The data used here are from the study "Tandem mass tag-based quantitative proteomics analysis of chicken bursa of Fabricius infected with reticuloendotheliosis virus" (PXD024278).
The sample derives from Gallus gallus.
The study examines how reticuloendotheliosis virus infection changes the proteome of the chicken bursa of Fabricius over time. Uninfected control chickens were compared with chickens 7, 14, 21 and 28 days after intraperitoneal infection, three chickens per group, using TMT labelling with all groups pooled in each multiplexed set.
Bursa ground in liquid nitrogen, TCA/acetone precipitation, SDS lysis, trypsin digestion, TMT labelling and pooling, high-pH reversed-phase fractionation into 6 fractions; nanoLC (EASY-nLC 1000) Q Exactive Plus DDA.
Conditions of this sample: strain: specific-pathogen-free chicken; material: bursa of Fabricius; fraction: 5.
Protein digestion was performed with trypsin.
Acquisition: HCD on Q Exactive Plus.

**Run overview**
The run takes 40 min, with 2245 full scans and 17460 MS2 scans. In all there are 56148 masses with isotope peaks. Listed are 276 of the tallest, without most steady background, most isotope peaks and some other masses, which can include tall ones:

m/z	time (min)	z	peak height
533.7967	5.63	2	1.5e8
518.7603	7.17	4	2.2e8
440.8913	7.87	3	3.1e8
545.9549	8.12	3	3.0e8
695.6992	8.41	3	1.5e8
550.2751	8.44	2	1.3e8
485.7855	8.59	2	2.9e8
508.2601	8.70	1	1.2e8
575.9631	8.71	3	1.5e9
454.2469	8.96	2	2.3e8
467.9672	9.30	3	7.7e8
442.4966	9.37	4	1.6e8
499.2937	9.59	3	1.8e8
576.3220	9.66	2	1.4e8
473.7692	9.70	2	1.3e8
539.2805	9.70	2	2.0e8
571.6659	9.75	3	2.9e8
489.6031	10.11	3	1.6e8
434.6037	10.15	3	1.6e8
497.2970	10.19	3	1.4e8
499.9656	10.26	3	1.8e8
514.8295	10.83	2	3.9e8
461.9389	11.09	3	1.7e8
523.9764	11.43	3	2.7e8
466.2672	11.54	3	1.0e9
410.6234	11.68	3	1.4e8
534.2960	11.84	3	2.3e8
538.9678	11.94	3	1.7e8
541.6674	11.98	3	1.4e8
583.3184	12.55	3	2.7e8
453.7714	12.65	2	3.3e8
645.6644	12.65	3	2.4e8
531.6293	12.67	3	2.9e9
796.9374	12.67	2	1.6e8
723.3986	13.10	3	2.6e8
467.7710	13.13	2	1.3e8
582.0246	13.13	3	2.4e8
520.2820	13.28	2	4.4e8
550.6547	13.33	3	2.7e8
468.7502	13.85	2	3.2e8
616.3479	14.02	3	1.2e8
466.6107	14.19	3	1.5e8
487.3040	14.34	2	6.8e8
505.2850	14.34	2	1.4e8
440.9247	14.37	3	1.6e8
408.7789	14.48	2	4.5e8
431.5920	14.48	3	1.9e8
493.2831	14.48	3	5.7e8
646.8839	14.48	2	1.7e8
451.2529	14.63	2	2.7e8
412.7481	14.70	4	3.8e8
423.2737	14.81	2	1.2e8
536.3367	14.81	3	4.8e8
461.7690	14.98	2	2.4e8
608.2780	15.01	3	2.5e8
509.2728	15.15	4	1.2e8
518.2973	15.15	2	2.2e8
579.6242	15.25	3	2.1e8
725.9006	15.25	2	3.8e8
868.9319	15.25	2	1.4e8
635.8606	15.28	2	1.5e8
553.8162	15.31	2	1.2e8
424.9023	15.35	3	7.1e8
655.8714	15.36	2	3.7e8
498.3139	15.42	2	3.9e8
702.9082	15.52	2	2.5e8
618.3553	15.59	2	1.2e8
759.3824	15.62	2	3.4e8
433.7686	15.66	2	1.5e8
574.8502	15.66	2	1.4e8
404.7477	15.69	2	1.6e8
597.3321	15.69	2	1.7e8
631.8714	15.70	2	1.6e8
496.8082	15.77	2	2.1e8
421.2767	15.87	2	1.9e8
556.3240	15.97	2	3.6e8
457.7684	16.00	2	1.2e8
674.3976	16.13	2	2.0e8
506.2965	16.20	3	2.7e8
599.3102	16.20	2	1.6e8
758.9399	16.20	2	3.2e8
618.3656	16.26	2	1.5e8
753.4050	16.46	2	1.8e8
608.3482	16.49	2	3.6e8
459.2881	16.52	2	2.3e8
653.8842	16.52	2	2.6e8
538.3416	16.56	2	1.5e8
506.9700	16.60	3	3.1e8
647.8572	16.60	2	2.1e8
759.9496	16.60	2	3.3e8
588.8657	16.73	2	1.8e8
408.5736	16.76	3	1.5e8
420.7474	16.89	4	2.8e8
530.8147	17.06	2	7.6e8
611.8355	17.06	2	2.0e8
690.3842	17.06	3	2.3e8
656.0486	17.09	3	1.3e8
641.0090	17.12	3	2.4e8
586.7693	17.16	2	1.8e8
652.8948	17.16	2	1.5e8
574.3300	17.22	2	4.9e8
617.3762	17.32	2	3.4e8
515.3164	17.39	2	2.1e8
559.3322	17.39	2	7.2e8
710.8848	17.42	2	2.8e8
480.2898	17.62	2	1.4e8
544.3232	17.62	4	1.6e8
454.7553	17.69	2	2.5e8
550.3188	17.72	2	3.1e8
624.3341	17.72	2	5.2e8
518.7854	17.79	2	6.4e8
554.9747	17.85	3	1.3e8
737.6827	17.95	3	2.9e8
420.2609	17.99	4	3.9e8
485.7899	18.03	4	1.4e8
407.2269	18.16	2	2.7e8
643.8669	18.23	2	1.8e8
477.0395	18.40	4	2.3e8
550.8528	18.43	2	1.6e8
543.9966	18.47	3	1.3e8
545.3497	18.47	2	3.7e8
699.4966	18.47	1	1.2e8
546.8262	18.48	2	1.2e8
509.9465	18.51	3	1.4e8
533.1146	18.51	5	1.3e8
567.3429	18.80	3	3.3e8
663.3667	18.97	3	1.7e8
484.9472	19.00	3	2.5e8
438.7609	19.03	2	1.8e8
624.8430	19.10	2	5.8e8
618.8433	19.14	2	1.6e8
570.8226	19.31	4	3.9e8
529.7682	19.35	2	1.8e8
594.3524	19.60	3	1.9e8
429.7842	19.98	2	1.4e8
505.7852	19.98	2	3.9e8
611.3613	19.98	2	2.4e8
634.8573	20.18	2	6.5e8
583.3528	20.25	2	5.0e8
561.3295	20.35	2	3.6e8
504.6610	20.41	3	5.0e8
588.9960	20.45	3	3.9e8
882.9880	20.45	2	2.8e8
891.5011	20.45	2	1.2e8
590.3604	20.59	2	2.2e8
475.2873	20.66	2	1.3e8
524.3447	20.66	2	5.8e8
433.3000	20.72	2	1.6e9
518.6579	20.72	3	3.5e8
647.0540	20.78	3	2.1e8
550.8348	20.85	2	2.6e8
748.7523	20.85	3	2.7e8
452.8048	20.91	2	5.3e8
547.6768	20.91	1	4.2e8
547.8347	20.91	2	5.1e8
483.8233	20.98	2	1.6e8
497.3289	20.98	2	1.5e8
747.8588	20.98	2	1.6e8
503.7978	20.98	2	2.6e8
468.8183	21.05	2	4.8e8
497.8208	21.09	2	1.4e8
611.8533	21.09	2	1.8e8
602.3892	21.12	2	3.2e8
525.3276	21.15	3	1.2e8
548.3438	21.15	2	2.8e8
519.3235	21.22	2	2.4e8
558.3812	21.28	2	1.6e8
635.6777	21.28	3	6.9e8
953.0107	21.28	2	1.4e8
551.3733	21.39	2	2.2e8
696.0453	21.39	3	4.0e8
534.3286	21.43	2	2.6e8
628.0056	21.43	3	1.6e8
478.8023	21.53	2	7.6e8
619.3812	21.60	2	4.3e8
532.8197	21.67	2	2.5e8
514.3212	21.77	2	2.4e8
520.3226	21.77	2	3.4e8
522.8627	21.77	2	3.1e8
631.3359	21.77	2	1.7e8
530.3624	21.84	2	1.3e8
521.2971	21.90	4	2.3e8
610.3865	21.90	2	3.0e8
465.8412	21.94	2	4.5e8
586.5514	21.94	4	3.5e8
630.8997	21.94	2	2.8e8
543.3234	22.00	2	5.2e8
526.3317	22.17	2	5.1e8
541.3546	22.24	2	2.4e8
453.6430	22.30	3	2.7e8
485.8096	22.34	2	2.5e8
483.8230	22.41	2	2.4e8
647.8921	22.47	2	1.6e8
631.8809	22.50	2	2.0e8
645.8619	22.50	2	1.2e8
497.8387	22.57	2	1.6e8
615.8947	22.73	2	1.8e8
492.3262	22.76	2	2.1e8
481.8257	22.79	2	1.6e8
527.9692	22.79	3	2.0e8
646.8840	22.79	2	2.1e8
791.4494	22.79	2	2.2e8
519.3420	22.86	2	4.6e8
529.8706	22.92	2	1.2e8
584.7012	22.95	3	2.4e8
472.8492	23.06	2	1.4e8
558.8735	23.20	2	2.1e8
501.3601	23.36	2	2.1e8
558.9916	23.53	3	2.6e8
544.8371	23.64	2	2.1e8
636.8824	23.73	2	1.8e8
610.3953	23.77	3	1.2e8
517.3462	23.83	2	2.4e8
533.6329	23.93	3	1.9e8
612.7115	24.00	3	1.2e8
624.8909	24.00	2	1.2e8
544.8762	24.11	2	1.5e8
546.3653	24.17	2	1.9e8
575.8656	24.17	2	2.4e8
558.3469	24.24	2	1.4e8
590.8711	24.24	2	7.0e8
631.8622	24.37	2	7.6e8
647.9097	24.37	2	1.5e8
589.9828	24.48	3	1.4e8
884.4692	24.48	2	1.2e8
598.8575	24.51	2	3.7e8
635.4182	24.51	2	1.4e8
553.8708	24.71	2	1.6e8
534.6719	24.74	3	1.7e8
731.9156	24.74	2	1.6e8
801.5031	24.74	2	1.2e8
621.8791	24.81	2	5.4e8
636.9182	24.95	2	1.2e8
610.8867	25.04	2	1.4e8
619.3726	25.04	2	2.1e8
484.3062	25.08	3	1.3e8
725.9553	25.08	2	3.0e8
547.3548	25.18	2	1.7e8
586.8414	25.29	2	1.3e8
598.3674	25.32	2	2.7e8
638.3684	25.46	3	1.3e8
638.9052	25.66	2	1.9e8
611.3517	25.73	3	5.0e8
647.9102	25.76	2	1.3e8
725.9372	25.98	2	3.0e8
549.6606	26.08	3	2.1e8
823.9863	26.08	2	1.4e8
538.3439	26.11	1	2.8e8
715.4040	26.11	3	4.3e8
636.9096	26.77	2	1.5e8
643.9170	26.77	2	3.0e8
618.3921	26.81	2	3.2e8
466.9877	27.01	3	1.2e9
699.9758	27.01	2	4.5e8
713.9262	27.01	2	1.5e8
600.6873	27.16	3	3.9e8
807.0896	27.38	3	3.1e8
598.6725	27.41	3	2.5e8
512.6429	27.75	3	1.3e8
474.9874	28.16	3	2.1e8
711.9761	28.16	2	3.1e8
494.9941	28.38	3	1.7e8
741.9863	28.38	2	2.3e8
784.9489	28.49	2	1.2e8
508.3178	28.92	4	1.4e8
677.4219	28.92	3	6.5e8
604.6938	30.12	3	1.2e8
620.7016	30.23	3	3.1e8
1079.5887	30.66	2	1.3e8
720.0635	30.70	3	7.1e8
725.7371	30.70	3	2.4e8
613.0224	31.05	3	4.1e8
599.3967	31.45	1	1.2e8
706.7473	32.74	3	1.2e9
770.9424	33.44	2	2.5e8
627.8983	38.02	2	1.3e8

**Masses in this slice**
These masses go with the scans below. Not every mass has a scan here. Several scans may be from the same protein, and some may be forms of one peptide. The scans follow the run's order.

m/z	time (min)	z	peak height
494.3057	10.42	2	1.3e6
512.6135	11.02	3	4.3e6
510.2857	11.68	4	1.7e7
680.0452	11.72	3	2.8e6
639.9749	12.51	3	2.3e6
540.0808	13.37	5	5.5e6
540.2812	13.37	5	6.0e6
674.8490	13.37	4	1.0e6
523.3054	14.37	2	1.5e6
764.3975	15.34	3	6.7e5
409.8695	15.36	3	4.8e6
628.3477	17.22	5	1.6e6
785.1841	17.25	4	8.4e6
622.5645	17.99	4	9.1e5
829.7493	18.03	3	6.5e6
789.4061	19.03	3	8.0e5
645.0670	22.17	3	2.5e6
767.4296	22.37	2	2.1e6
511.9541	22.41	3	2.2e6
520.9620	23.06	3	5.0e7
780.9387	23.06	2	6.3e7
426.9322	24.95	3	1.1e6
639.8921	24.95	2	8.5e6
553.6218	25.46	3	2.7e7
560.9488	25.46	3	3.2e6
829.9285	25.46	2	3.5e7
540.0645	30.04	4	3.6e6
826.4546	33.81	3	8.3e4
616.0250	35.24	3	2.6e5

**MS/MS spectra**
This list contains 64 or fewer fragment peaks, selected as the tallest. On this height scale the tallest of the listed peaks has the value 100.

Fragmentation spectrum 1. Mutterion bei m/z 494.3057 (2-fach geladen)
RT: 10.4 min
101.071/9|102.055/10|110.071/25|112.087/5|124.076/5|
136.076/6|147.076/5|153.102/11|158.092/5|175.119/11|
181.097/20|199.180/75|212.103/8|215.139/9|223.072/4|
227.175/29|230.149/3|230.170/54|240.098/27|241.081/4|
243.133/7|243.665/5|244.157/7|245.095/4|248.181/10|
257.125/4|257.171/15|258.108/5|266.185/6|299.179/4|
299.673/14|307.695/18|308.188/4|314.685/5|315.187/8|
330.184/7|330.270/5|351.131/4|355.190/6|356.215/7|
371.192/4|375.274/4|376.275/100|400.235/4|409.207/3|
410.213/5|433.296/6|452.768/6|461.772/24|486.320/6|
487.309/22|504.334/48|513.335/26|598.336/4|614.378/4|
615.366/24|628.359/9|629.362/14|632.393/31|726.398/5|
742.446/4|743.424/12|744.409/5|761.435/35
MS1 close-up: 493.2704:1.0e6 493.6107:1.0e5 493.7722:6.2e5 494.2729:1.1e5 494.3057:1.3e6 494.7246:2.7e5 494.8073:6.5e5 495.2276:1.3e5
First choice: [+42.0106]-VLTQAGK[+229.1629] [low, 55%]
Ions assigned: 101.071 [imm. Q]; 227.175 [a2]; 230.170 [intact tag]; 257.125 [internal QAG]; 308.188 [y4-NH3²⁺]; 356.215 [b3]; 376.275 [y1]; 433.296 [y2]; 486.320 [y3-H2O]; 487.309 [y3-NH3]; 504.334 [y3]; 614.378 [y4-H2O]; 615.366 [y4-NH3]; 632.393 [y4]

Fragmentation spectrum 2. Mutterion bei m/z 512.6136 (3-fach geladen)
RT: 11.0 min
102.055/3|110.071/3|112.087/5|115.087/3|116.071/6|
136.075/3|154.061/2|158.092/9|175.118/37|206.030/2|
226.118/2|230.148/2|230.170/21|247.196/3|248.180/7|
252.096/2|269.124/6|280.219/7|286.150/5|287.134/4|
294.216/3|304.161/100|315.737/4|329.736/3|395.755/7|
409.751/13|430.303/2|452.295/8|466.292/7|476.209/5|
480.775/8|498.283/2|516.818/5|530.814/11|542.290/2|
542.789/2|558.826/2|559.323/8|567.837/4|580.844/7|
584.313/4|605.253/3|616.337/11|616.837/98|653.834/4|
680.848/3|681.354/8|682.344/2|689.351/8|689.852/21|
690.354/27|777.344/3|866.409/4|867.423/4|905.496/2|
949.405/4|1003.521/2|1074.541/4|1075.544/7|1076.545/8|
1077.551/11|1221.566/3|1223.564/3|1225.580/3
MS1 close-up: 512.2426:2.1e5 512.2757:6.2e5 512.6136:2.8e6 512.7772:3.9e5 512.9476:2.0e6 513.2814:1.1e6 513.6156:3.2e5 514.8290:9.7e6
First choice: [+229.1629]-K[+229.1629]AC[+57.0215]LEGDER [high, 99%]
Ions assigned: 102.055 [imm. E]; 112.087 [imm. R-NH3]; 158.092 [y1-NH3]; 175.118 [y1]; 230.170 [intact tag]; 286.150 [y2-H2O]; 287.134 [y2-NH3]; 294.216 [b1²⁺]; 304.161 [y2]; 329.736 [b2²⁺]; 409.751 [b3²⁺]; 466.292 [b4²⁺]; 476.209 [y4]; 530.814 [b5²⁺]; 559.323 [b6²⁺]; 605.253 [y5]; 616.837 [b7²⁺]; 681.354 [b8²⁺]; 949.405 [y8]

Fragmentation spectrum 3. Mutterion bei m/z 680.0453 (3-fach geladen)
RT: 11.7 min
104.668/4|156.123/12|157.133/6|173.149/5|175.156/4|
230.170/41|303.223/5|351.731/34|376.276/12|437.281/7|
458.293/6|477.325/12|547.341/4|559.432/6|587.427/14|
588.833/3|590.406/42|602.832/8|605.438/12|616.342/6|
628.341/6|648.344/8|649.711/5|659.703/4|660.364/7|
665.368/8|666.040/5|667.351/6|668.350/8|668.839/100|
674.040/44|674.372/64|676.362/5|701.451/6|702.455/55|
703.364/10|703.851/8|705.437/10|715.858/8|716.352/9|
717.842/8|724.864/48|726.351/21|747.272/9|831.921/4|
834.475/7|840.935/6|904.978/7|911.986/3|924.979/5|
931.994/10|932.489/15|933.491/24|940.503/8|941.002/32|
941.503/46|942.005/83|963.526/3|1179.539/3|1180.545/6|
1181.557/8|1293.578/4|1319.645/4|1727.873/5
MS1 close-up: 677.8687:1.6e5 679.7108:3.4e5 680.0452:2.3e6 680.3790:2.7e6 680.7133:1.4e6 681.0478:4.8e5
First choice: [+229.1629]-K[+229.1629]N[+0.9840]GRC[+57.0215]EEDITK[+229.1629] [high, 99%]
Ions assigned: 230.170 [intact tag]; 351.731 [b2²⁺]; 376.276 [y1]; 458.293 [b4²⁺]; 477.325 [y2]; 559.432 [a1]; 587.427 [b1]; 590.406 [y3]; 602.832 [b6²⁺]; 667.351 [b7²⁺]; 668.839 [y9²⁺]; 674.040 [precursor-H2O³⁺]; 674.372 [precursor-NH3³⁺]; 702.455 [b2]; 705.437 [y4]; 715.858 [b8-H2O²⁺]; 716.352 [b8-NH3²⁺]; 717.842 [y10-NH3²⁺]; 724.864 [b8²⁺]; 726.351 [y10²⁺]; 831.921 [b10²⁺]; 834.475 [y5]; 963.526 [y6]; 1319.645 [y9-NH3]

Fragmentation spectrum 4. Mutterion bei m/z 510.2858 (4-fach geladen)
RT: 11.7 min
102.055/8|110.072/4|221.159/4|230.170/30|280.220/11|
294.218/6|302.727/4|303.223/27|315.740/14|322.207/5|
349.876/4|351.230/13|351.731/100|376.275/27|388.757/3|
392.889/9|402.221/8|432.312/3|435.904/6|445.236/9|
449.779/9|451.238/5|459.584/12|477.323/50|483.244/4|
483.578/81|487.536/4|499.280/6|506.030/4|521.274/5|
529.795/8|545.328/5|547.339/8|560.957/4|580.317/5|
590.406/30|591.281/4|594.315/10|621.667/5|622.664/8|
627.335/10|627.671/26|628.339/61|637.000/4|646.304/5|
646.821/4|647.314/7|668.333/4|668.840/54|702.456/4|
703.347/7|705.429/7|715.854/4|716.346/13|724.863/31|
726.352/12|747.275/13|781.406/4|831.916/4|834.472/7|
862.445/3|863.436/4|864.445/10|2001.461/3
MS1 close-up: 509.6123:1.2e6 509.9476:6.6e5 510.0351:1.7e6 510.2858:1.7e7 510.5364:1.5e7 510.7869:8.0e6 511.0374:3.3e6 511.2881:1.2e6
The same neutral mass as scan 3, in a different charge state and at about the same time. The peaks in common include scan 3's b8²⁺, y1, y2, y3, y4, y5, y9²⁺ and y10²⁺.
First choice: [+229.1629]-K[+229.1629]N[+0.9840]GRC[+57.0215]EEDITK[+229.1629] [high, 99%]
Ions assigned: 102.055 [imm. E]; 230.170 [intact tag]; 294.218 [b1²⁺]; 351.731 [b2²⁺]; 376.275 [y1]; 402.221 [b6³⁺]; 445.236 [b7³⁺]; 449.779 [b4-NH3²⁺]; 477.323 [y2]; 483.578 [b8³⁺]; 506.030 [precursor-NH3⁴⁺]; 521.274 [b9³⁺]; 529.795 [b5-NH3²⁺]; 590.406 [y3]; 594.315 [b6-NH3²⁺]; 668.840 [y9²⁺]; 702.456 [b2]; 705.429 [y4]; 715.854 [b8-H2O²⁺]; 716.346 [b8-NH3²⁺]; 724.863 [b8²⁺]; 726.352 [y10²⁺]; 781.406 [b9²⁺]; 834.472 [y5]

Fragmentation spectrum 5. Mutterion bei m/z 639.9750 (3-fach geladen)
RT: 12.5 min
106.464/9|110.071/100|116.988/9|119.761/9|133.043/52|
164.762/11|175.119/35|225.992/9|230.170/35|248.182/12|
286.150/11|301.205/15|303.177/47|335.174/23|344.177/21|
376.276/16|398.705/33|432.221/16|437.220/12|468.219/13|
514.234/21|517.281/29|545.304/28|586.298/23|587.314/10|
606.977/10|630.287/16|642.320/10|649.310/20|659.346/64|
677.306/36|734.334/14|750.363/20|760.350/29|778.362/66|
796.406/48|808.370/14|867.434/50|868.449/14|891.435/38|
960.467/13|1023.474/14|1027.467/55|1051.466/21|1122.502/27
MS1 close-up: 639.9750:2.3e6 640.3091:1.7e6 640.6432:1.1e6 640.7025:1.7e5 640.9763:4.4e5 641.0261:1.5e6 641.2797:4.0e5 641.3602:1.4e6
First choice: [+229.1629]-ASEC[+57.0215]TLC[+57.0215]AHNLEQR [high, 99%]
Ions assigned: 110.071 [imm. H]; 133.043 [imm. C(cam)]; 175.119 [y1]; 230.170 [intact tag]; 286.150 [y2-NH3]; 301.205 [b1]; 303.177 [y2]; 398.705 [y6²⁺]; 432.221 [y3]; 514.234 [y8²⁺]; 517.281 [b3]; 545.304 [y4]; 630.287 [b9²⁺]; 642.320 [y5-NH3]; 649.310 [a4]; 659.346 [y5]; 677.306 [b4]; 750.363 [a5]; 760.350 [b5-H2O]; 778.362 [b5]; 796.406 [y6]; 808.370 [b12²⁺]; 867.434 [y7]; 891.435 [b6]; 1023.474 [a7]; 1027.467 [y8]; 1051.466 [b7]; 1122.502 [b8]

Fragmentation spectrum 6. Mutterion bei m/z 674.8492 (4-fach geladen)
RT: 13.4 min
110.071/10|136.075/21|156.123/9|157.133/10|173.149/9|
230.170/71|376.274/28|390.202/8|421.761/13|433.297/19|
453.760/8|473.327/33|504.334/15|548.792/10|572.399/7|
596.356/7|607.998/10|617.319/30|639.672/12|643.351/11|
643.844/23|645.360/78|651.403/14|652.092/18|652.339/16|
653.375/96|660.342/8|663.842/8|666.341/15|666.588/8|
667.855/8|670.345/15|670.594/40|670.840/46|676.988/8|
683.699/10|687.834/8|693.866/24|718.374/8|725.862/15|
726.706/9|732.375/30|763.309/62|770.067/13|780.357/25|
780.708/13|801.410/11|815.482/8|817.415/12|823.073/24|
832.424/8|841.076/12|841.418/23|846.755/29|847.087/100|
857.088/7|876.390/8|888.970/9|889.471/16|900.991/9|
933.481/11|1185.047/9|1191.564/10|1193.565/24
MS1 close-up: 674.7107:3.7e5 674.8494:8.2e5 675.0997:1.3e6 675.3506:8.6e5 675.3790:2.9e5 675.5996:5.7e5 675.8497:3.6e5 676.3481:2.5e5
First choice: [+229.1629]-C[+57.0215]EEDITK[+229.1629]EHC[+57.0215]REFQK[+229.1629] [high, 99%]
Ions assigned: 110.071 [imm. H]; 230.170 [intact tag]; 376.274 [y1]; 390.202 [b1]; 504.334 [y2]; 548.792 [y6²⁺]; 572.399 [internal ITK[+229.1629]]; 617.319 [y7²⁺]; 645.360 [y11³⁺]; 651.403 [y3]; 667.855 [b7²⁺]; 670.345 [precursor-H2O⁴⁺]; 670.594 [precursor-NH3⁴⁺]; 670.840 [precursor-NH3⁴⁺ M+1]; 683.699 [y12³⁺]; 726.706 [y13³⁺]; 732.375 [b8²⁺]; 763.309 [b4]; 876.390 [b5]

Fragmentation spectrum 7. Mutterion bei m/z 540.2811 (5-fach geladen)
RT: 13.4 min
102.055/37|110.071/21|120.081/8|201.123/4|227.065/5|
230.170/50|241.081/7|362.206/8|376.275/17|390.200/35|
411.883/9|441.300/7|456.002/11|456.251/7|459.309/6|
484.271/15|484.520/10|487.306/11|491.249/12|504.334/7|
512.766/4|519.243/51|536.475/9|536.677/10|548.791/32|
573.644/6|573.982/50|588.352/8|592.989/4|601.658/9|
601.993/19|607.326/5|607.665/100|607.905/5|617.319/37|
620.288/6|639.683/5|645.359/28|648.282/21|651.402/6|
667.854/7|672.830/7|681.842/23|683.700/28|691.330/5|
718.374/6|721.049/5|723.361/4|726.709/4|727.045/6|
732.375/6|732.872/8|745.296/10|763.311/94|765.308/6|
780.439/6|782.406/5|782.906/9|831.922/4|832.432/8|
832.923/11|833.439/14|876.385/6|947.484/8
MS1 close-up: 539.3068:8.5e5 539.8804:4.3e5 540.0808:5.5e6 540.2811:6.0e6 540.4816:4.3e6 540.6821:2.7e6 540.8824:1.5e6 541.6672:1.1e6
First choice: [+229.1629]-C[+57.0215]EEDITK[+229.1629]EHC[+57.0215]REFQK[+229.1629] isolated at M+1 [high, 99%]
Ions assigned: 102.055 [imm. E]; 110.071 [imm. H]; 120.081 [imm. F]; 230.170 [intact tag]; 362.206 [a1]; 376.275 [y1]; 390.200 [b1]; 411.883 [y7³⁺]; 441.300 [internal TK[+229.1629]-H2O]; 459.309 [internal TK[+229.1629]]; 487.306 [y2-NH3]; 491.249 [a2]; 504.334 [y2]; 519.243 [b2]; 536.475 [precursor-H2O⁵⁺]; 536.677 [precursor-NH3⁵⁺]; 548.791 [y6²⁺]; 573.982 [y9³⁺]; 588.352 [internal TK[+229.1629]E]; 607.665 [y10³⁺]; 617.319 [y7²⁺]; 620.288 [a3]; 645.359 [y11³⁺]; 648.282 [b3]; 651.402 [y3]; 667.854 [b7²⁺]; 672.830 [y8-H2O²⁺]; 681.842 [y8²⁺]; 683.700 [y12³⁺]; 726.709 [y13³⁺]; 727.045 [y13³⁺ M+1]; 732.375 [b8²⁺]; 732.872 [b8²⁺ M+1]; 745.296 [b4-H2O]; 763.311 [b4]; 780.439 [y4]

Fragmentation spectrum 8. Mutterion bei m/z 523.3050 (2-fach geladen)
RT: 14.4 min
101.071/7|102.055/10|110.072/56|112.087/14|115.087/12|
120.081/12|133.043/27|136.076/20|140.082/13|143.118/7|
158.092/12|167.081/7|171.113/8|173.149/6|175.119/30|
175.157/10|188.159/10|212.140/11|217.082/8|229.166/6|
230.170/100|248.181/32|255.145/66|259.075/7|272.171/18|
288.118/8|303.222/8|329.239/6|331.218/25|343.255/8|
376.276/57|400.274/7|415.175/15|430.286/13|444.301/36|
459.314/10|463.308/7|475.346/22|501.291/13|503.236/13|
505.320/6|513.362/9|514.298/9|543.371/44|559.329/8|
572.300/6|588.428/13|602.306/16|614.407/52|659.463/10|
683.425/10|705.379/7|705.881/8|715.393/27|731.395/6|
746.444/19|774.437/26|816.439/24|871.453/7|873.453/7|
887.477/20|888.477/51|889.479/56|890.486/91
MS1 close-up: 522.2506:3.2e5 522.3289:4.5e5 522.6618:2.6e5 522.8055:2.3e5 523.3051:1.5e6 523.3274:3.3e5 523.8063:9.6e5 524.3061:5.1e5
First choice: [+229.1629]-TLVAC[+57.0215]PR [high, 99%]
Ions assigned: 112.087 [imm. R-NH3]; 133.043 [imm. C(cam)]; 158.092 [y1-NH3]; 175.119 [y1]; 230.170 [intact tag]; 255.145 [y2-NH3]; 272.171 [y2]; 303.222 [a1]; 331.218 [b1]; 415.175 [y3-NH3]; 444.301 [b2]; 503.236 [y4]; 514.298 [precursor-H2O²⁺]; 543.371 [b3]; 602.306 [y5]; 614.407 [b4]; 715.393 [y6]; 746.444 [a5]; 774.437 [b5]

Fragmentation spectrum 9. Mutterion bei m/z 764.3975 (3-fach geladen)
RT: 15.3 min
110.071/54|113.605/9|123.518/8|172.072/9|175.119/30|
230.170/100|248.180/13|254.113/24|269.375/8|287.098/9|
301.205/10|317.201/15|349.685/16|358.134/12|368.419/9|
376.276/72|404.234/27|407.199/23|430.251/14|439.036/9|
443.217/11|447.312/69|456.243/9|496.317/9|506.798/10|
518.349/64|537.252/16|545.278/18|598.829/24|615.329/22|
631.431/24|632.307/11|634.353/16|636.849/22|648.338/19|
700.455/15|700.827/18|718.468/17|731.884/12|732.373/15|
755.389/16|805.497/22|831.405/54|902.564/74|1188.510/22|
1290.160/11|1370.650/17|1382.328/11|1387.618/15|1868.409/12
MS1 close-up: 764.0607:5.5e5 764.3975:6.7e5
First choice: [+229.1629]-SSPNTDANGDAQPSSLAAK[+229.1629] isolated at M+2 [high, 99%]
Ions assigned: 172.072 [internal NG]; 230.170 [intact tag]; 287.098 [internal NGD]; 317.201 [b1]; 358.134 [internal DANG]; 376.276 [y1]; 404.234 [b2]; 447.312 [y2]; 456.243 [internal PSSLA]; 506.798 [y8-H2O²⁺]; 518.349 [y3]; 615.329 [b4]; 631.431 [y4]; 700.455 [y5-H2O]; 718.468 [y5]; 805.497 [y6]; 831.405 [b6]; 1387.618 [b12]

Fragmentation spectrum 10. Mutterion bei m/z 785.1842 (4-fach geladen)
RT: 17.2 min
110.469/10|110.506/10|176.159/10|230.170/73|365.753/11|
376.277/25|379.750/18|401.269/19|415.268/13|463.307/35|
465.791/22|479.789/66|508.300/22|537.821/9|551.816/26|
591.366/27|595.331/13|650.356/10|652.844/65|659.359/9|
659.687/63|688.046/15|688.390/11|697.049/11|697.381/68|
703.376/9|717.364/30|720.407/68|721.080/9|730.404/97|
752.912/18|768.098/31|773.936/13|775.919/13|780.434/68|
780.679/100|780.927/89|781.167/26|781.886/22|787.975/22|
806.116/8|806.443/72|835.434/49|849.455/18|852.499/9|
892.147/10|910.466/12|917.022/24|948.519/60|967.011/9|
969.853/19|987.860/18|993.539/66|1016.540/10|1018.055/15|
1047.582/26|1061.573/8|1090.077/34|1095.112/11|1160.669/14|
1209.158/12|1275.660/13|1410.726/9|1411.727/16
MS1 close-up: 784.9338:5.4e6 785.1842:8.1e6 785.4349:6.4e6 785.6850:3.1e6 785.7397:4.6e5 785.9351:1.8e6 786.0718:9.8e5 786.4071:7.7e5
First choice: [+229.1629]-K[+229.1629]GNAEGSSDEEGK[+229.1629]LVIDEQSK[+229.1629] isolated at M+1 [high, 99%]
Ions assigned: 230.170 [intact tag]; 376.277 [y1]; 379.750 [b3²⁺]; 415.268 [b4²⁺]; 463.307 [y2]; 479.789 [b5²⁺]; 508.300 [b6²⁺]; 551.816 [b7²⁺]; 591.366 [y3]; 595.331 [b8²⁺]; 652.844 [b9²⁺]; 659.687 [b13³⁺]; 697.381 [b14³⁺]; 703.376 [y4-NH3]; 717.364 [b10²⁺]; 720.407 [y4]; 730.404 [b15³⁺]; 768.098 [b16³⁺]; 780.434 [precursor-H2O⁴⁺]; 780.679 [precursor-NH3⁴⁺]; 780.927 [precursor-NH3⁴⁺ M+1]; 781.886 [b11²⁺]; 787.975 [y10²⁺]; 806.443 [b17³⁺]; 835.434 [y5]; 849.455 [b18³⁺]; 852.499 [y11²⁺]; 892.147 [b19³⁺]; 917.022 [y12²⁺]; 948.519 [y6]; 1018.055 [y14²⁺]; 1047.582 [y7]; 1061.573 [y15²⁺]; 1090.077 [y16²⁺]; 1095.112 [b15²⁺]; 1160.669 [y8]; 1209.158 [b17²⁺]; 1275.660 [y20²⁺]

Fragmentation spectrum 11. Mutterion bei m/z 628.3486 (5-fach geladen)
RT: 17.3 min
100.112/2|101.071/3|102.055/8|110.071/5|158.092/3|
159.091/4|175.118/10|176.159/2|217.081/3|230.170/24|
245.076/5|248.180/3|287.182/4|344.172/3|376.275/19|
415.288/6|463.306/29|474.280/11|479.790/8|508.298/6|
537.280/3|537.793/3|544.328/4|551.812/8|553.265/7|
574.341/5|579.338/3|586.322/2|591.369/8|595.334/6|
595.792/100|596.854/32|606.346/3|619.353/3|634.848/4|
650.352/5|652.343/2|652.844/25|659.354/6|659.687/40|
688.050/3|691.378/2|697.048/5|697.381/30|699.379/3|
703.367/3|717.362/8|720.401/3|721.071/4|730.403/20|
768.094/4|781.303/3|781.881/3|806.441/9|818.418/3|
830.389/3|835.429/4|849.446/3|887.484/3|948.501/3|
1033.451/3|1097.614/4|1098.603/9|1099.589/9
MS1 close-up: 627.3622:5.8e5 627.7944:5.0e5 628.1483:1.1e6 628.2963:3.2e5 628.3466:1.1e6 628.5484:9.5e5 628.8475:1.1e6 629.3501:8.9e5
First choice: [+229.1629]-K[+229.1629]GNAEGSSDEEGK[+229.1629]LVIDEQSK[+229.1629] isolated at M+1 [high, 99%]
Ions assigned: 101.071 [imm. Q]; 102.055 [imm. E]; 217.081 [internal DE-CO]; 230.170 [intact tag]; 245.076 [internal DE]; 287.182 [y3-H2O²⁺]; 376.275 [y1]; 415.288 [internal GK[+229.1629]]; 463.306 [y2]; 479.790 [b5²⁺]; 508.298 [b6²⁺]; 544.328 [internal EGK[+229.1629]]; 551.812 [b7²⁺]; 574.341 [y3-NH3]; 586.322 [b8-H2O²⁺]; 591.369 [y3]; 595.334 [b8²⁺]; 652.844 [b9²⁺]; 659.687 [b13³⁺]; 697.381 [b14³⁺]; 717.362 [b10²⁺]; 720.401 [y4]; 730.403 [b15³⁺]; 768.094 [b16³⁺]; 781.881 [b11²⁺]; 806.441 [b17³⁺]; 818.418 [y5-NH3]; 835.429 [y5]; 849.446 [b18³⁺]; 948.501 [y6]

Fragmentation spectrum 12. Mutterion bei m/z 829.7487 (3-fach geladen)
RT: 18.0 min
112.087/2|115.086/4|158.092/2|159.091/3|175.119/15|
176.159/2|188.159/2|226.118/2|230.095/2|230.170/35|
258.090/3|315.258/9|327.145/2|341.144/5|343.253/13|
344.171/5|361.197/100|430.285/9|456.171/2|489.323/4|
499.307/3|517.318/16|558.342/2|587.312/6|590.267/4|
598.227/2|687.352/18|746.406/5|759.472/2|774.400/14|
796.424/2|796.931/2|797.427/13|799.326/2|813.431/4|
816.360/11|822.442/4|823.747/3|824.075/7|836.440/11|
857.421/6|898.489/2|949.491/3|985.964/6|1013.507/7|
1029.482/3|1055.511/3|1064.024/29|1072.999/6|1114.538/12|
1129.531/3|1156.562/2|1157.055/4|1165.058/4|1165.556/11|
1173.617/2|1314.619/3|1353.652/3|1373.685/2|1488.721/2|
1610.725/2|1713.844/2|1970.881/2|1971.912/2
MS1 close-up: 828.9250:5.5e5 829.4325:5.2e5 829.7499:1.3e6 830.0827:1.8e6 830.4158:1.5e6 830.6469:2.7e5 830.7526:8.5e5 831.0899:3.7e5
First choice: [+229.1629]-ISSPC[+57.0215]PQDAEK[+229.1629]PENDWR [high, 99%]
Ions assigned: 112.087 [imm. R-NH3]; 158.092 [y1-NH3]; 159.091 [imm. W]; 175.119 [y1]; 226.118 [internal PQ]; 230.095 [internal PC[+57.0215]-CO]; 230.170 [intact tag]; 258.090 [internal PC[+57.0215]]; 315.258 [a1]; 341.144 [internal PQD]; 343.253 [b1]; 344.171 [y2-NH3]; 361.197 [y2]; 430.285 [b2]; 456.171 [internal PEND]; 489.323 [a3]; 499.307 [b3-H2O]; 517.318 [b3]; 558.342 [internal AEK[+229.1629]]; 587.312 [y7²⁺]; 590.267 [y4]; 598.227 [internal PC[+57.0215]PQD]; 687.352 [y9²⁺]; 746.406 [a5]; 774.400 [b5]; 816.360 [y6]; 823.747 [precursor-H2O³⁺]; 824.075 [precursor-NH3³⁺]; 836.440 [b11²⁺]; 857.421 [y12²⁺]; 949.491 [b13²⁺]; 985.964 [y14²⁺]; 1029.482 [y15²⁺]; 1055.511 [b15-NH3²⁺]; 1064.024 [b15²⁺]; 1072.999 [y16²⁺]; 1114.538 [b8]; 1157.055 [b16²⁺]; 1173.617 [y7]; 1314.619 [b10]; 1373.685 [y9]; 1488.721 [y10]; 1713.844 [y12]

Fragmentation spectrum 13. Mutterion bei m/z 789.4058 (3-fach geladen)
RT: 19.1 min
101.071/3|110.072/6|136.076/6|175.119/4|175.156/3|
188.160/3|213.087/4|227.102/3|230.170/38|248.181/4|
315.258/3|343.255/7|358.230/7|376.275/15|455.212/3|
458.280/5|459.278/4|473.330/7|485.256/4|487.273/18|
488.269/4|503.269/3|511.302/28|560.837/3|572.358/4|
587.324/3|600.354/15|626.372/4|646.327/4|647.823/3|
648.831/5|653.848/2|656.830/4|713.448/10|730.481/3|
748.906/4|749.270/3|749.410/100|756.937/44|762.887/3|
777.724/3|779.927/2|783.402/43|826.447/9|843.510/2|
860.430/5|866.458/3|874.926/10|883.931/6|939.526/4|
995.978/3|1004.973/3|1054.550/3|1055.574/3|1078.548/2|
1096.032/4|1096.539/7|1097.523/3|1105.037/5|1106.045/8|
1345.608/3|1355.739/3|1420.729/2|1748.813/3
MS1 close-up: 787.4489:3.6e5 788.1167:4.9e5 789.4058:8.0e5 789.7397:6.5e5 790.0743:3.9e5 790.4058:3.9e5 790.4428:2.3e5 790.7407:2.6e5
First choice: none found

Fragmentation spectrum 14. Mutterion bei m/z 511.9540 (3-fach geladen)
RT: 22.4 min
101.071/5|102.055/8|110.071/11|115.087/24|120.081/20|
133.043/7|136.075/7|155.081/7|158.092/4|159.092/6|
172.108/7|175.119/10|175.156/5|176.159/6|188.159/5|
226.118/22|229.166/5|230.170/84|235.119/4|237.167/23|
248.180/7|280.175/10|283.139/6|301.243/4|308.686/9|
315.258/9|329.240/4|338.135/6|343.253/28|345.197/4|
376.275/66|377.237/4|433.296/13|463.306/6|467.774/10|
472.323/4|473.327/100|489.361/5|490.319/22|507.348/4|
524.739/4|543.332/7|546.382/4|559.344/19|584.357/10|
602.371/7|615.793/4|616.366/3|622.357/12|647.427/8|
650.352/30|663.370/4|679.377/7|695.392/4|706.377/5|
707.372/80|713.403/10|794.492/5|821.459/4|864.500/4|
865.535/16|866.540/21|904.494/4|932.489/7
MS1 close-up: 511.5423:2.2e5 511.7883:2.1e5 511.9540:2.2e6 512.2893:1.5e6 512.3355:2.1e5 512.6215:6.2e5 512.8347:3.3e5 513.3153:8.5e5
First choice: [+229.1629]-LFC[+57.0215]GPQEPK[+229.1629] [high, 99%]
Ions assigned: 101.071 [imm. Q]; 102.055 [imm. E]; 120.081 [imm. F]; 133.043 [imm. C(cam)]; 155.081 [internal GP]; 226.118 [internal PQ]; 230.170 [intact tag]; 237.167 [y2²⁺]; 283.139 [internal GPQ]; 315.258 [a1]; 343.253 [b1]; 376.275 [y1]; 473.327 [y2]; 490.319 [b2]; 584.357 [y3-H2O]; 602.371 [y3]; 622.357 [a3]; 650.352 [b3]; 679.377 [a4]; 707.372 [b4]; 713.403 [y4-NH3]; 904.494 [a6]; 932.489 [b6]

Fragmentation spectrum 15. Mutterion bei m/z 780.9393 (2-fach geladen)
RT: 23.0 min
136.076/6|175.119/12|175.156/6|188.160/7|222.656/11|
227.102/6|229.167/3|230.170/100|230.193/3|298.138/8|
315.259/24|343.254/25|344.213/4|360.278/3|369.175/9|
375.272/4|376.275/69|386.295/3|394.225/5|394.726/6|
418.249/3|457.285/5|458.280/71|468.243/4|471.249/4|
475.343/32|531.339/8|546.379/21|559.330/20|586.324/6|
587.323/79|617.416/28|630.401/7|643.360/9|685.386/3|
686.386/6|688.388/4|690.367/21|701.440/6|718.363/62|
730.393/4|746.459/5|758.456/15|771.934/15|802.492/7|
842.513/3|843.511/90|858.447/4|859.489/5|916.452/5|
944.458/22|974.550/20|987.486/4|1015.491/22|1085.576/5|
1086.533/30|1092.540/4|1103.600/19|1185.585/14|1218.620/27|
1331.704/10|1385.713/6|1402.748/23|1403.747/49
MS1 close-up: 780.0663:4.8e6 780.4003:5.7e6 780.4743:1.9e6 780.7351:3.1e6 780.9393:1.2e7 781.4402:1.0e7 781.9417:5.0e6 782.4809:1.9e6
First choice: [+229.1629]-IDEMPEAAVK[+229.1629] [high, 99%]
Ions assigned: 227.102 [internal PE]; 230.170 [intact tag]; 298.138 [internal PEA]; 315.259 [a1]; 343.254 [b1]; 369.175 [internal PEAA]; 376.275 [y1]; 458.280 [b2]; 468.243 [internal PEAAV]; 475.343 [y2]; 546.379 [y3]; 559.330 [a3]; 587.323 [b3]; 617.416 [y4]; 690.367 [a4]; 718.363 [b4]; 746.459 [y5]; 771.934 [precursor-H2O²⁺]; 843.511 [y6]; 944.458 [b6]; 974.550 [y7]; 1015.491 [b7]; 1085.576 [y8-H2O]; 1086.533 [b8]; 1103.600 [y8]; 1218.620 [y9]

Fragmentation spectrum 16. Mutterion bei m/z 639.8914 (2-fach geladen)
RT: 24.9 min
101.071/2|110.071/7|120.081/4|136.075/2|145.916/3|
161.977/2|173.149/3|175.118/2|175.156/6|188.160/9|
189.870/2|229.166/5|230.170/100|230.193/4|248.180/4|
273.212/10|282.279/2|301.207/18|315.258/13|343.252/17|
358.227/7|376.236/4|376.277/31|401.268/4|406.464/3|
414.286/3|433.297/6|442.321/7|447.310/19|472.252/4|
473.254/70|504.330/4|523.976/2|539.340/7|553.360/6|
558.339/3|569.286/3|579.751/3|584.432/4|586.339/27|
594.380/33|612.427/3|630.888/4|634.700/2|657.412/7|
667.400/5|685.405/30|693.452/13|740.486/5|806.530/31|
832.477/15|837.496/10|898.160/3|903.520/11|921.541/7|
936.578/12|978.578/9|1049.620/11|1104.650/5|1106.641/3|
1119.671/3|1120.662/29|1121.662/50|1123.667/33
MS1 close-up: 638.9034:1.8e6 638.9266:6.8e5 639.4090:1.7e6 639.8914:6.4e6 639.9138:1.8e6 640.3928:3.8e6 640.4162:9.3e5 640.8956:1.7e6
First choice: [+229.1629]-AGDLVFAK[+229.1629] [fairly high, 90%]
Ions assigned: 120.081 [imm. F]; 230.170 [intact tag]; 273.212 [a1]; 301.207 [b1]; 358.227 [b2]; 376.277 [y1]; 447.310 [y2]; 473.254 [b3]; 558.339 [a4]; 586.339 [b4]; 594.380 [y3]; 630.888 [precursor-H2O²⁺]; 657.412 [a5]; 667.400 [b5-H2O]; 685.405 [b5]; 693.452 [y4]; 806.530 [y5]; 832.477 [b6]; 903.520 [b7]; 978.578 [y7]

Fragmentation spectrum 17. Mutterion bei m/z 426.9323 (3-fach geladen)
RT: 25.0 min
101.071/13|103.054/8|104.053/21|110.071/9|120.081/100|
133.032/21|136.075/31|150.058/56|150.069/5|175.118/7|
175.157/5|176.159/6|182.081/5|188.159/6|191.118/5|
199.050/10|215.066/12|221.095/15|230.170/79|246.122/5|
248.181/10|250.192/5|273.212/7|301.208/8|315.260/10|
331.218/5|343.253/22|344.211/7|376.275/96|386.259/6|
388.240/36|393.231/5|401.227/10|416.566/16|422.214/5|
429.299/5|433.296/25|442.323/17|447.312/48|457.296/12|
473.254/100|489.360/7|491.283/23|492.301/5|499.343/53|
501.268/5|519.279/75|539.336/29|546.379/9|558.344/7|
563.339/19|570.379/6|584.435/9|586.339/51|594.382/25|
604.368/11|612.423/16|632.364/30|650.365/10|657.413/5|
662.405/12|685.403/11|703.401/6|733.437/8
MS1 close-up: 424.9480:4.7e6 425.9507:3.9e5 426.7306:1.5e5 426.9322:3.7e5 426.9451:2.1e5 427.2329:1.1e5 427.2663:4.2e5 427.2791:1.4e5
Same neutral mass as scan 16, in a different charge state and at about the same time. Recurring here: scan 16's b1, b3, b4, b5, y1, y2 and y3.
First choice: [+229.1629]-AGDLVFAK[+229.1629] [high, 98%]
Ions assigned: 120.081 [imm. F]; 230.170 [intact tag]; 273.212 [a1]; 301.208 [b1]; 376.275 [y1]; 429.299 [y2-H2O]; 447.312 [y2]; 473.254 [b3]; 558.344 [a4]; 586.339 [b4]; 594.382 [y3]; 657.413 [a5]; 685.403 [b5]

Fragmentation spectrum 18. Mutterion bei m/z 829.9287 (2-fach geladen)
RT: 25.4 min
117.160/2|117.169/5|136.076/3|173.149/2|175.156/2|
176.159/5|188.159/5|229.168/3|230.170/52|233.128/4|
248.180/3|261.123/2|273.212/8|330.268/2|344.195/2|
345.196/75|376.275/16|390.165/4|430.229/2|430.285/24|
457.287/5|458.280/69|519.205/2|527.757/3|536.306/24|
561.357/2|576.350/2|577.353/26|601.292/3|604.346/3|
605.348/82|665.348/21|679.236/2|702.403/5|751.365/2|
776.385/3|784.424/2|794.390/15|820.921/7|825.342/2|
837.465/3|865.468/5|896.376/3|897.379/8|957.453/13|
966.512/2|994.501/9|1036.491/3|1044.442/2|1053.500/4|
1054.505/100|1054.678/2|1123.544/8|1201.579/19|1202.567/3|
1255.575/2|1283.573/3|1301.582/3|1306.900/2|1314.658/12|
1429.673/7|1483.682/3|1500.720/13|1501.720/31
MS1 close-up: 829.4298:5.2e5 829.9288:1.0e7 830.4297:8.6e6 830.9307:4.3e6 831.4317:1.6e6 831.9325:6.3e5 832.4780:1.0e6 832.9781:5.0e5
First choice: [+229.1629]-DLFPYEEC[+57.0215]K[+229.1629] [high, 99%]
Ions assigned: 136.076 [imm. Y]; 230.170 [intact tag]; 233.128 [internal PY-CO]; 261.123 [internal PY]; 345.196 [b1]; 376.275 [y1]; 390.165 [internal PYE]; 430.285 [a2]; 458.280 [b2]; 519.205 [internal PYEE]; 527.757 [y6²⁺]; 536.306 [y2]; 577.353 [a3]; 601.292 [y7²⁺]; 605.348 [b3]; 665.348 [y3]; 679.236 [internal PYEEC[+57.0215]]; 702.403 [b4]; 776.385 [y4-H2O]; 794.390 [y4]; 820.921 [precursor-H2O²⁺]; 837.465 [a5]; 865.468 [b5]; 957.453 [y5]; 966.512 [a6]; 994.501 [b6]; 1036.491 [y6-H2O]; 1054.505 [y6]; 1123.544 [b7]; 1201.579 [y7]; 1283.573 [b8]; 1314.658 [y8]

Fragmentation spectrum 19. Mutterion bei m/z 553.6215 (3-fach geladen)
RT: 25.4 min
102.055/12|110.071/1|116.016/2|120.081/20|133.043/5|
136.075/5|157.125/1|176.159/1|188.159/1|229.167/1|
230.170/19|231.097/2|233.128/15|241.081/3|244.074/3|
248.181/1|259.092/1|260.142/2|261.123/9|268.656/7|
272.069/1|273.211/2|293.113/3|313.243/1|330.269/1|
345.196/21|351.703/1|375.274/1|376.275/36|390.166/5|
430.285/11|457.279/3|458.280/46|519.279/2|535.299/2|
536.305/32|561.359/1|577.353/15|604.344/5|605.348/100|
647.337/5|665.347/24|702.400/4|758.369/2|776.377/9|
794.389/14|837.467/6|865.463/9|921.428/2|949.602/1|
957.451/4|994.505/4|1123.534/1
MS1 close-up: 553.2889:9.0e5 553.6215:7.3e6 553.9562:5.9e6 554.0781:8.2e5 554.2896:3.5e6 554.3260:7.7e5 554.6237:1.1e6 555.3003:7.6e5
The same neutral mass as scan 18, at another charge and at about the same time. Shared peaks include that scan's b4, b5, b6, y1, y2, y3, y4 and y5.
First choice: [+229.1629]-DLFPYEEC[+57.0215]K[+229.1629] [high, 99%]
Ions assigned: 102.055 [imm. E]; 120.081 [imm. F]; 133.043 [imm. C(cam)]; 136.075 [imm. Y]; 230.170 [intact tag]; 231.097 [internal EE-CO]; 233.128 [internal PY-CO]; 241.081 [internal EE-H2O]; 259.092 [internal EE]; 260.142 [y2-NH3²⁺]; 261.123 [internal PY]; 268.656 [y2²⁺]; 293.113 [internal YE]; 345.196 [b1]; 376.275 [y1]; 390.166 [internal PYE]; 430.285 [a2]; 458.280 [b2]; 519.279 [y2-NH3]; 536.305 [y2]; 577.353 [a3]; 605.348 [b3]; 647.337 [y3-H2O]; 665.347 [y3]; 702.400 [b4]; 776.377 [y4-H2O]; 794.389 [y4]; 837.467 [a5]; 865.463 [b5]; 957.451 [y5]; 994.505 [b6]

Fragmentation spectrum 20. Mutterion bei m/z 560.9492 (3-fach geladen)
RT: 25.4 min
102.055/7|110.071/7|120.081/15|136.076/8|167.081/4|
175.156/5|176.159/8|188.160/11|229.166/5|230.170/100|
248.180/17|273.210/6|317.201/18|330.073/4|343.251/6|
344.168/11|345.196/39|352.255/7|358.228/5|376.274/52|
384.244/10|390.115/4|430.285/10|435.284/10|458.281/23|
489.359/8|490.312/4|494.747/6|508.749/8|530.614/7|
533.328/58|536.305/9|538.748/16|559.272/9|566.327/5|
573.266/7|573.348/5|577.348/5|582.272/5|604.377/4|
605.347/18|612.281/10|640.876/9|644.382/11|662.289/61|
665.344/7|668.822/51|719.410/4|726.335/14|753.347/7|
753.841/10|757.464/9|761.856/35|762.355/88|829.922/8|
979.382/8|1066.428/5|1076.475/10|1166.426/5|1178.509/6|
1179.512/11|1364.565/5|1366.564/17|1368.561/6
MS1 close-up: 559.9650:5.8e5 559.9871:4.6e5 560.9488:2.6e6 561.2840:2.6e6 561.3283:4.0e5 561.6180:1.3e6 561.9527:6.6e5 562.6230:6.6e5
Against scan 18, the neutral mass is about 21.98 Da heavier. The peaks in common include that scan's b1, b2, b3, y1, y2 and y3. Moved by the same mass, divided by the ion's charge: scan 18's y6²⁺ to 538.748, y7²⁺ to 612.281.
First choice: [+229.1629]-DLFPYEEC[+57.0215]K[+229.1629] with a sodium ion in place of a proton (+21.982 Da); the site is not settled [fairly high, 90%]
Ions assigned: 102.055 [imm. E]; 120.081 [imm. F]; 136.076 [imm. Y]; 230.170 [intact tag]; 317.201 [a1]; 345.196 [b1]; 376.274 [y1]; 430.285 [a2]; 458.281 [b2]; 536.305 [y2]; 538.748 [y6²⁺]; 577.348 [a3]; 605.347 [b3]; 612.281 [y7²⁺]; 665.344 [y3]; 668.822 [y8²⁺]

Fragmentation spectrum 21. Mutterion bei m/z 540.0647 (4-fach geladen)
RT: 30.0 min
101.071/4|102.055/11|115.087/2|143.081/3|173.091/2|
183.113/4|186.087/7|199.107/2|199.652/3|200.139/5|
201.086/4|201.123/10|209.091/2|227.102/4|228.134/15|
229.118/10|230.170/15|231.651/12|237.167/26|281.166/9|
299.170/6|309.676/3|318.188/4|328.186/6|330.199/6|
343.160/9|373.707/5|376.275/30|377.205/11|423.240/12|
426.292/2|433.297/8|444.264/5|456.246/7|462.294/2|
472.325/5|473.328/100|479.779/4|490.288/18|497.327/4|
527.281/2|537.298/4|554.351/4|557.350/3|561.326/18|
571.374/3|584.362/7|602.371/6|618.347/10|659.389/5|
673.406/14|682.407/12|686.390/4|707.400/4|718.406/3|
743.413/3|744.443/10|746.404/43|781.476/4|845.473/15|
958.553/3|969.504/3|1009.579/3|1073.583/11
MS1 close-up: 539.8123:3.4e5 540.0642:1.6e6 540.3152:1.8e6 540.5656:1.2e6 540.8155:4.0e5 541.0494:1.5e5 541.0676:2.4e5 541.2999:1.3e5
First choice: [+229.1629]-M[+15.9949]LAGC[+57.0215]RRALPAALGLALR isolated at M+2 [low, 45%]
Ions assigned: 230.170 [intact tag]; 377.205 [b1]; 426.292 [b2-CH4SO]; 462.294 [a2]; 472.325 [y4]; 490.288 [b2]; 497.327 [b3-CH4SO]; 554.351 [b4-CH4SO]; 561.326 [b3]; 618.347 [b4]

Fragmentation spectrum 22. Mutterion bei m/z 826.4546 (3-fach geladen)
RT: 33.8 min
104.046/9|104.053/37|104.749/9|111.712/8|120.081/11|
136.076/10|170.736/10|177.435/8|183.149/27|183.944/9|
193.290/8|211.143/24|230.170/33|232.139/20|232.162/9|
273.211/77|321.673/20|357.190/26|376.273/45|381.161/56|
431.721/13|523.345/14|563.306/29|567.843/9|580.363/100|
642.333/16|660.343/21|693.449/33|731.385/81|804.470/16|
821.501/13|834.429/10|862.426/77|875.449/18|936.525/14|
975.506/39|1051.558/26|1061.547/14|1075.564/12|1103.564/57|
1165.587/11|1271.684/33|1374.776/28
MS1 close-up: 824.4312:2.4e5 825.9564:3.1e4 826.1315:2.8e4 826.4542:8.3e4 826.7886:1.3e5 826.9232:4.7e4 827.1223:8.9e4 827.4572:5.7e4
First choice: [+229.1629]-AGGSASAMLQPLLDN[+0.9840]QIGFK[+229.1629] [high, 98%]
Ions assigned: 104.053 [imm. M]; 120.081 [imm. F]; 183.149 [internal PL-CO]; 211.143 [internal PL]; 230.170 [intact tag]; 273.211 [a1]; 376.273 [y1]; 523.345 [y2]; 580.363 [y3]; 642.333 [b6-H2O]; 660.343 [b6]; 693.449 [y4]; 731.385 [b7]; 804.470 [y5-NH3]; 821.501 [y5]; 834.429 [a8]; 862.426 [b8]; 936.525 [y6]; 975.506 [b9]; 1051.558 [y7]; 1075.564 [a10]; 1103.564 [b10]; 1374.776 [y10]

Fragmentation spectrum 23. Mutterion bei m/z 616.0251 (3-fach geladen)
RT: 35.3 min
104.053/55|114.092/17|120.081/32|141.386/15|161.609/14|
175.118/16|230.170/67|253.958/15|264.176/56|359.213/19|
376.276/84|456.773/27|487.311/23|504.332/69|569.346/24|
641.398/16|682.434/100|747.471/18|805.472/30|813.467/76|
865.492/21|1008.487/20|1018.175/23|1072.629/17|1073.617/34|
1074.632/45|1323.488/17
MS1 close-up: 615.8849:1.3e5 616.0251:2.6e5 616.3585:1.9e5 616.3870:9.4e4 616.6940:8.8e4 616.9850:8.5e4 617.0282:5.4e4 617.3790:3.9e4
First choice: [+229.1629]-EPILMVEGMLQK[+229.1629] [high, 99%]
Ions assigned: 104.053 [imm. M]; 230.170 [intact tag]; 359.213 [b1]; 376.276 [y1]; 487.311 [y2-NH3]; 504.332 [y2]; 569.346 [b3]; 682.434 [b4]; 805.472 [y5]; 813.467 [b5]

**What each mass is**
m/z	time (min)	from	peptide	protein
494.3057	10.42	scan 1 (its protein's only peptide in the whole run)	[+42.0106]-VLTQAGK[+229.1629] (uncertain)	SORL1, if the peptide is right (rests on one peptide)
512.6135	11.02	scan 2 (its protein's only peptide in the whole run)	[+229.1629]-K[+229.1629]AC[+57.0215]LEGDER	TSPAN18 (rests on one peptide)
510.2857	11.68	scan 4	[+229.1629]-K[+229.1629]N[+0.9840]GRC[+57.0215]EEDITK[+229.1629]	SPINK5
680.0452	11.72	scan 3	[+229.1629]-K[+229.1629]N[+0.9840]GRC[+57.0215]EEDITK[+229.1629]	SPINK5
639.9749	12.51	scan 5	[+229.1629]-ASEC[+57.0215]TLC[+57.0215]AHNLEQR	SPINK5
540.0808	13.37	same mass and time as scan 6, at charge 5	[+229.1629]-C[+57.0215]EEDITK[+229.1629]EHC[+57.0215]REFQK[+229.1629]	SPINK5
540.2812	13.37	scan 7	[+229.1629]-C[+57.0215]EEDITK[+229.1629]EHC[+57.0215]REFQK[+229.1629] isolated at M+1	SPINK5
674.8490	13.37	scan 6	[+229.1629]-C[+57.0215]EEDITK[+229.1629]EHC[+57.0215]REFQK[+229.1629]	SPINK5
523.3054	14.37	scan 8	[+229.1629]-TLVAC[+57.0215]PR	SPINK5
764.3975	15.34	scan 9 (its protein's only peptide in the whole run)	[+229.1629]-SSPNTDANGDAQPSSLAAK[+229.1629] isolated at M+2	SORBS1 (rests on one peptide)
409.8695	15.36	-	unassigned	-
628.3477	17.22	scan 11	[+229.1629]-K[+229.1629]GNAEGSSDEEGK[+229.1629]LVIDEQSK[+229.1629] isolated at M+1	HDGF
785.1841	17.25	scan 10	[+229.1629]-K[+229.1629]GNAEGSSDEEGK[+229.1629]LVIDEQSK[+229.1629] isolated at M+1	HDGF
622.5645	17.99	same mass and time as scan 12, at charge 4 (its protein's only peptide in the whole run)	[+229.1629]-ISSPC[+57.0215]PQDAEK[+229.1629]PENDWR	SORBS1 (rests on one peptide)
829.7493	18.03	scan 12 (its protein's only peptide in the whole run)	[+229.1629]-ISSPC[+57.0215]PQDAEK[+229.1629]PENDWR	SORBS1 (rests on one peptide)
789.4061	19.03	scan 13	unassigned	-
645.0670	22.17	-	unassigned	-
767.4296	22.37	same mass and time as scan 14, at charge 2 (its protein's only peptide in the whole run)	[+229.1629]-LFC[+57.0215]GPQEPK[+229.1629]	POP1 (rests on one peptide)
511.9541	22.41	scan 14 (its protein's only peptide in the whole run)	[+229.1629]-LFC[+57.0215]GPQEPK[+229.1629]	POP1 (rests on one peptide)
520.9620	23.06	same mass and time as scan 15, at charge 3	[+229.1629]-IDEMPEAAVK[+229.1629]	HDGF
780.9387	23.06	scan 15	[+229.1629]-IDEMPEAAVK[+229.1629]	HDGF
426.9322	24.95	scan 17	[+229.1629]-AGDLVFAK[+229.1629]	a variant or close relative of HDGF
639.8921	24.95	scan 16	[+229.1629]-AGDLVFAK[+229.1629]	a variant or close relative of HDGF
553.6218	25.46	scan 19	[+229.1629]-DLFPYEEC[+57.0215]K[+229.1629]	HDGF
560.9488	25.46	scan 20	[+229.1629]-DLFPYEEC[+57.0215]K[+229.1629], carrying a sodium ion in place of a proton (+21.982 Da) at an undetermined site	HDGF
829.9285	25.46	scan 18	[+229.1629]-DLFPYEEC[+57.0215]K[+229.1629]	HDGF
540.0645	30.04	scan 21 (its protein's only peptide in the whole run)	[+229.1629]-M[+15.9949]LAGC[+57.0215]RRALPAALGLALR isolated at M+2 (only a guess)	MIPEP, if the peptide is right (rests on one peptide)
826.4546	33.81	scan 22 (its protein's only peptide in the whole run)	[+229.1629]-AGGSASAMLQPLLDN[+0.9840]QIGFK[+229.1629]	PSMB1 (rests on one peptide)
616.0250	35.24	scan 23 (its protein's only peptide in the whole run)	[+229.1629]-EPILMVEGMLQK[+229.1629]	MIPEP (rests on one peptide)

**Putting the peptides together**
- Scans 3, 4, 5, 6, 7 and 8: 4 peptides of Ovoinhibitor (SPINK5, P10184). These scans cover residues 217-223, 434-447 and 454-472 of its 517 residues.
- Scans 9 and 12: 2 peptides of Sorbin and SH3 domain containing 1 (SORBS1, A0A8V0ZRL0). These scans cover residues 85-120 of its 1322 residues.
- Scans 10, 11, 15, 16, 17, 18, 19 and 20: 4 peptides of Heparin binding growth factor (HDGF, A0A8V1AE27) or of its close relatives.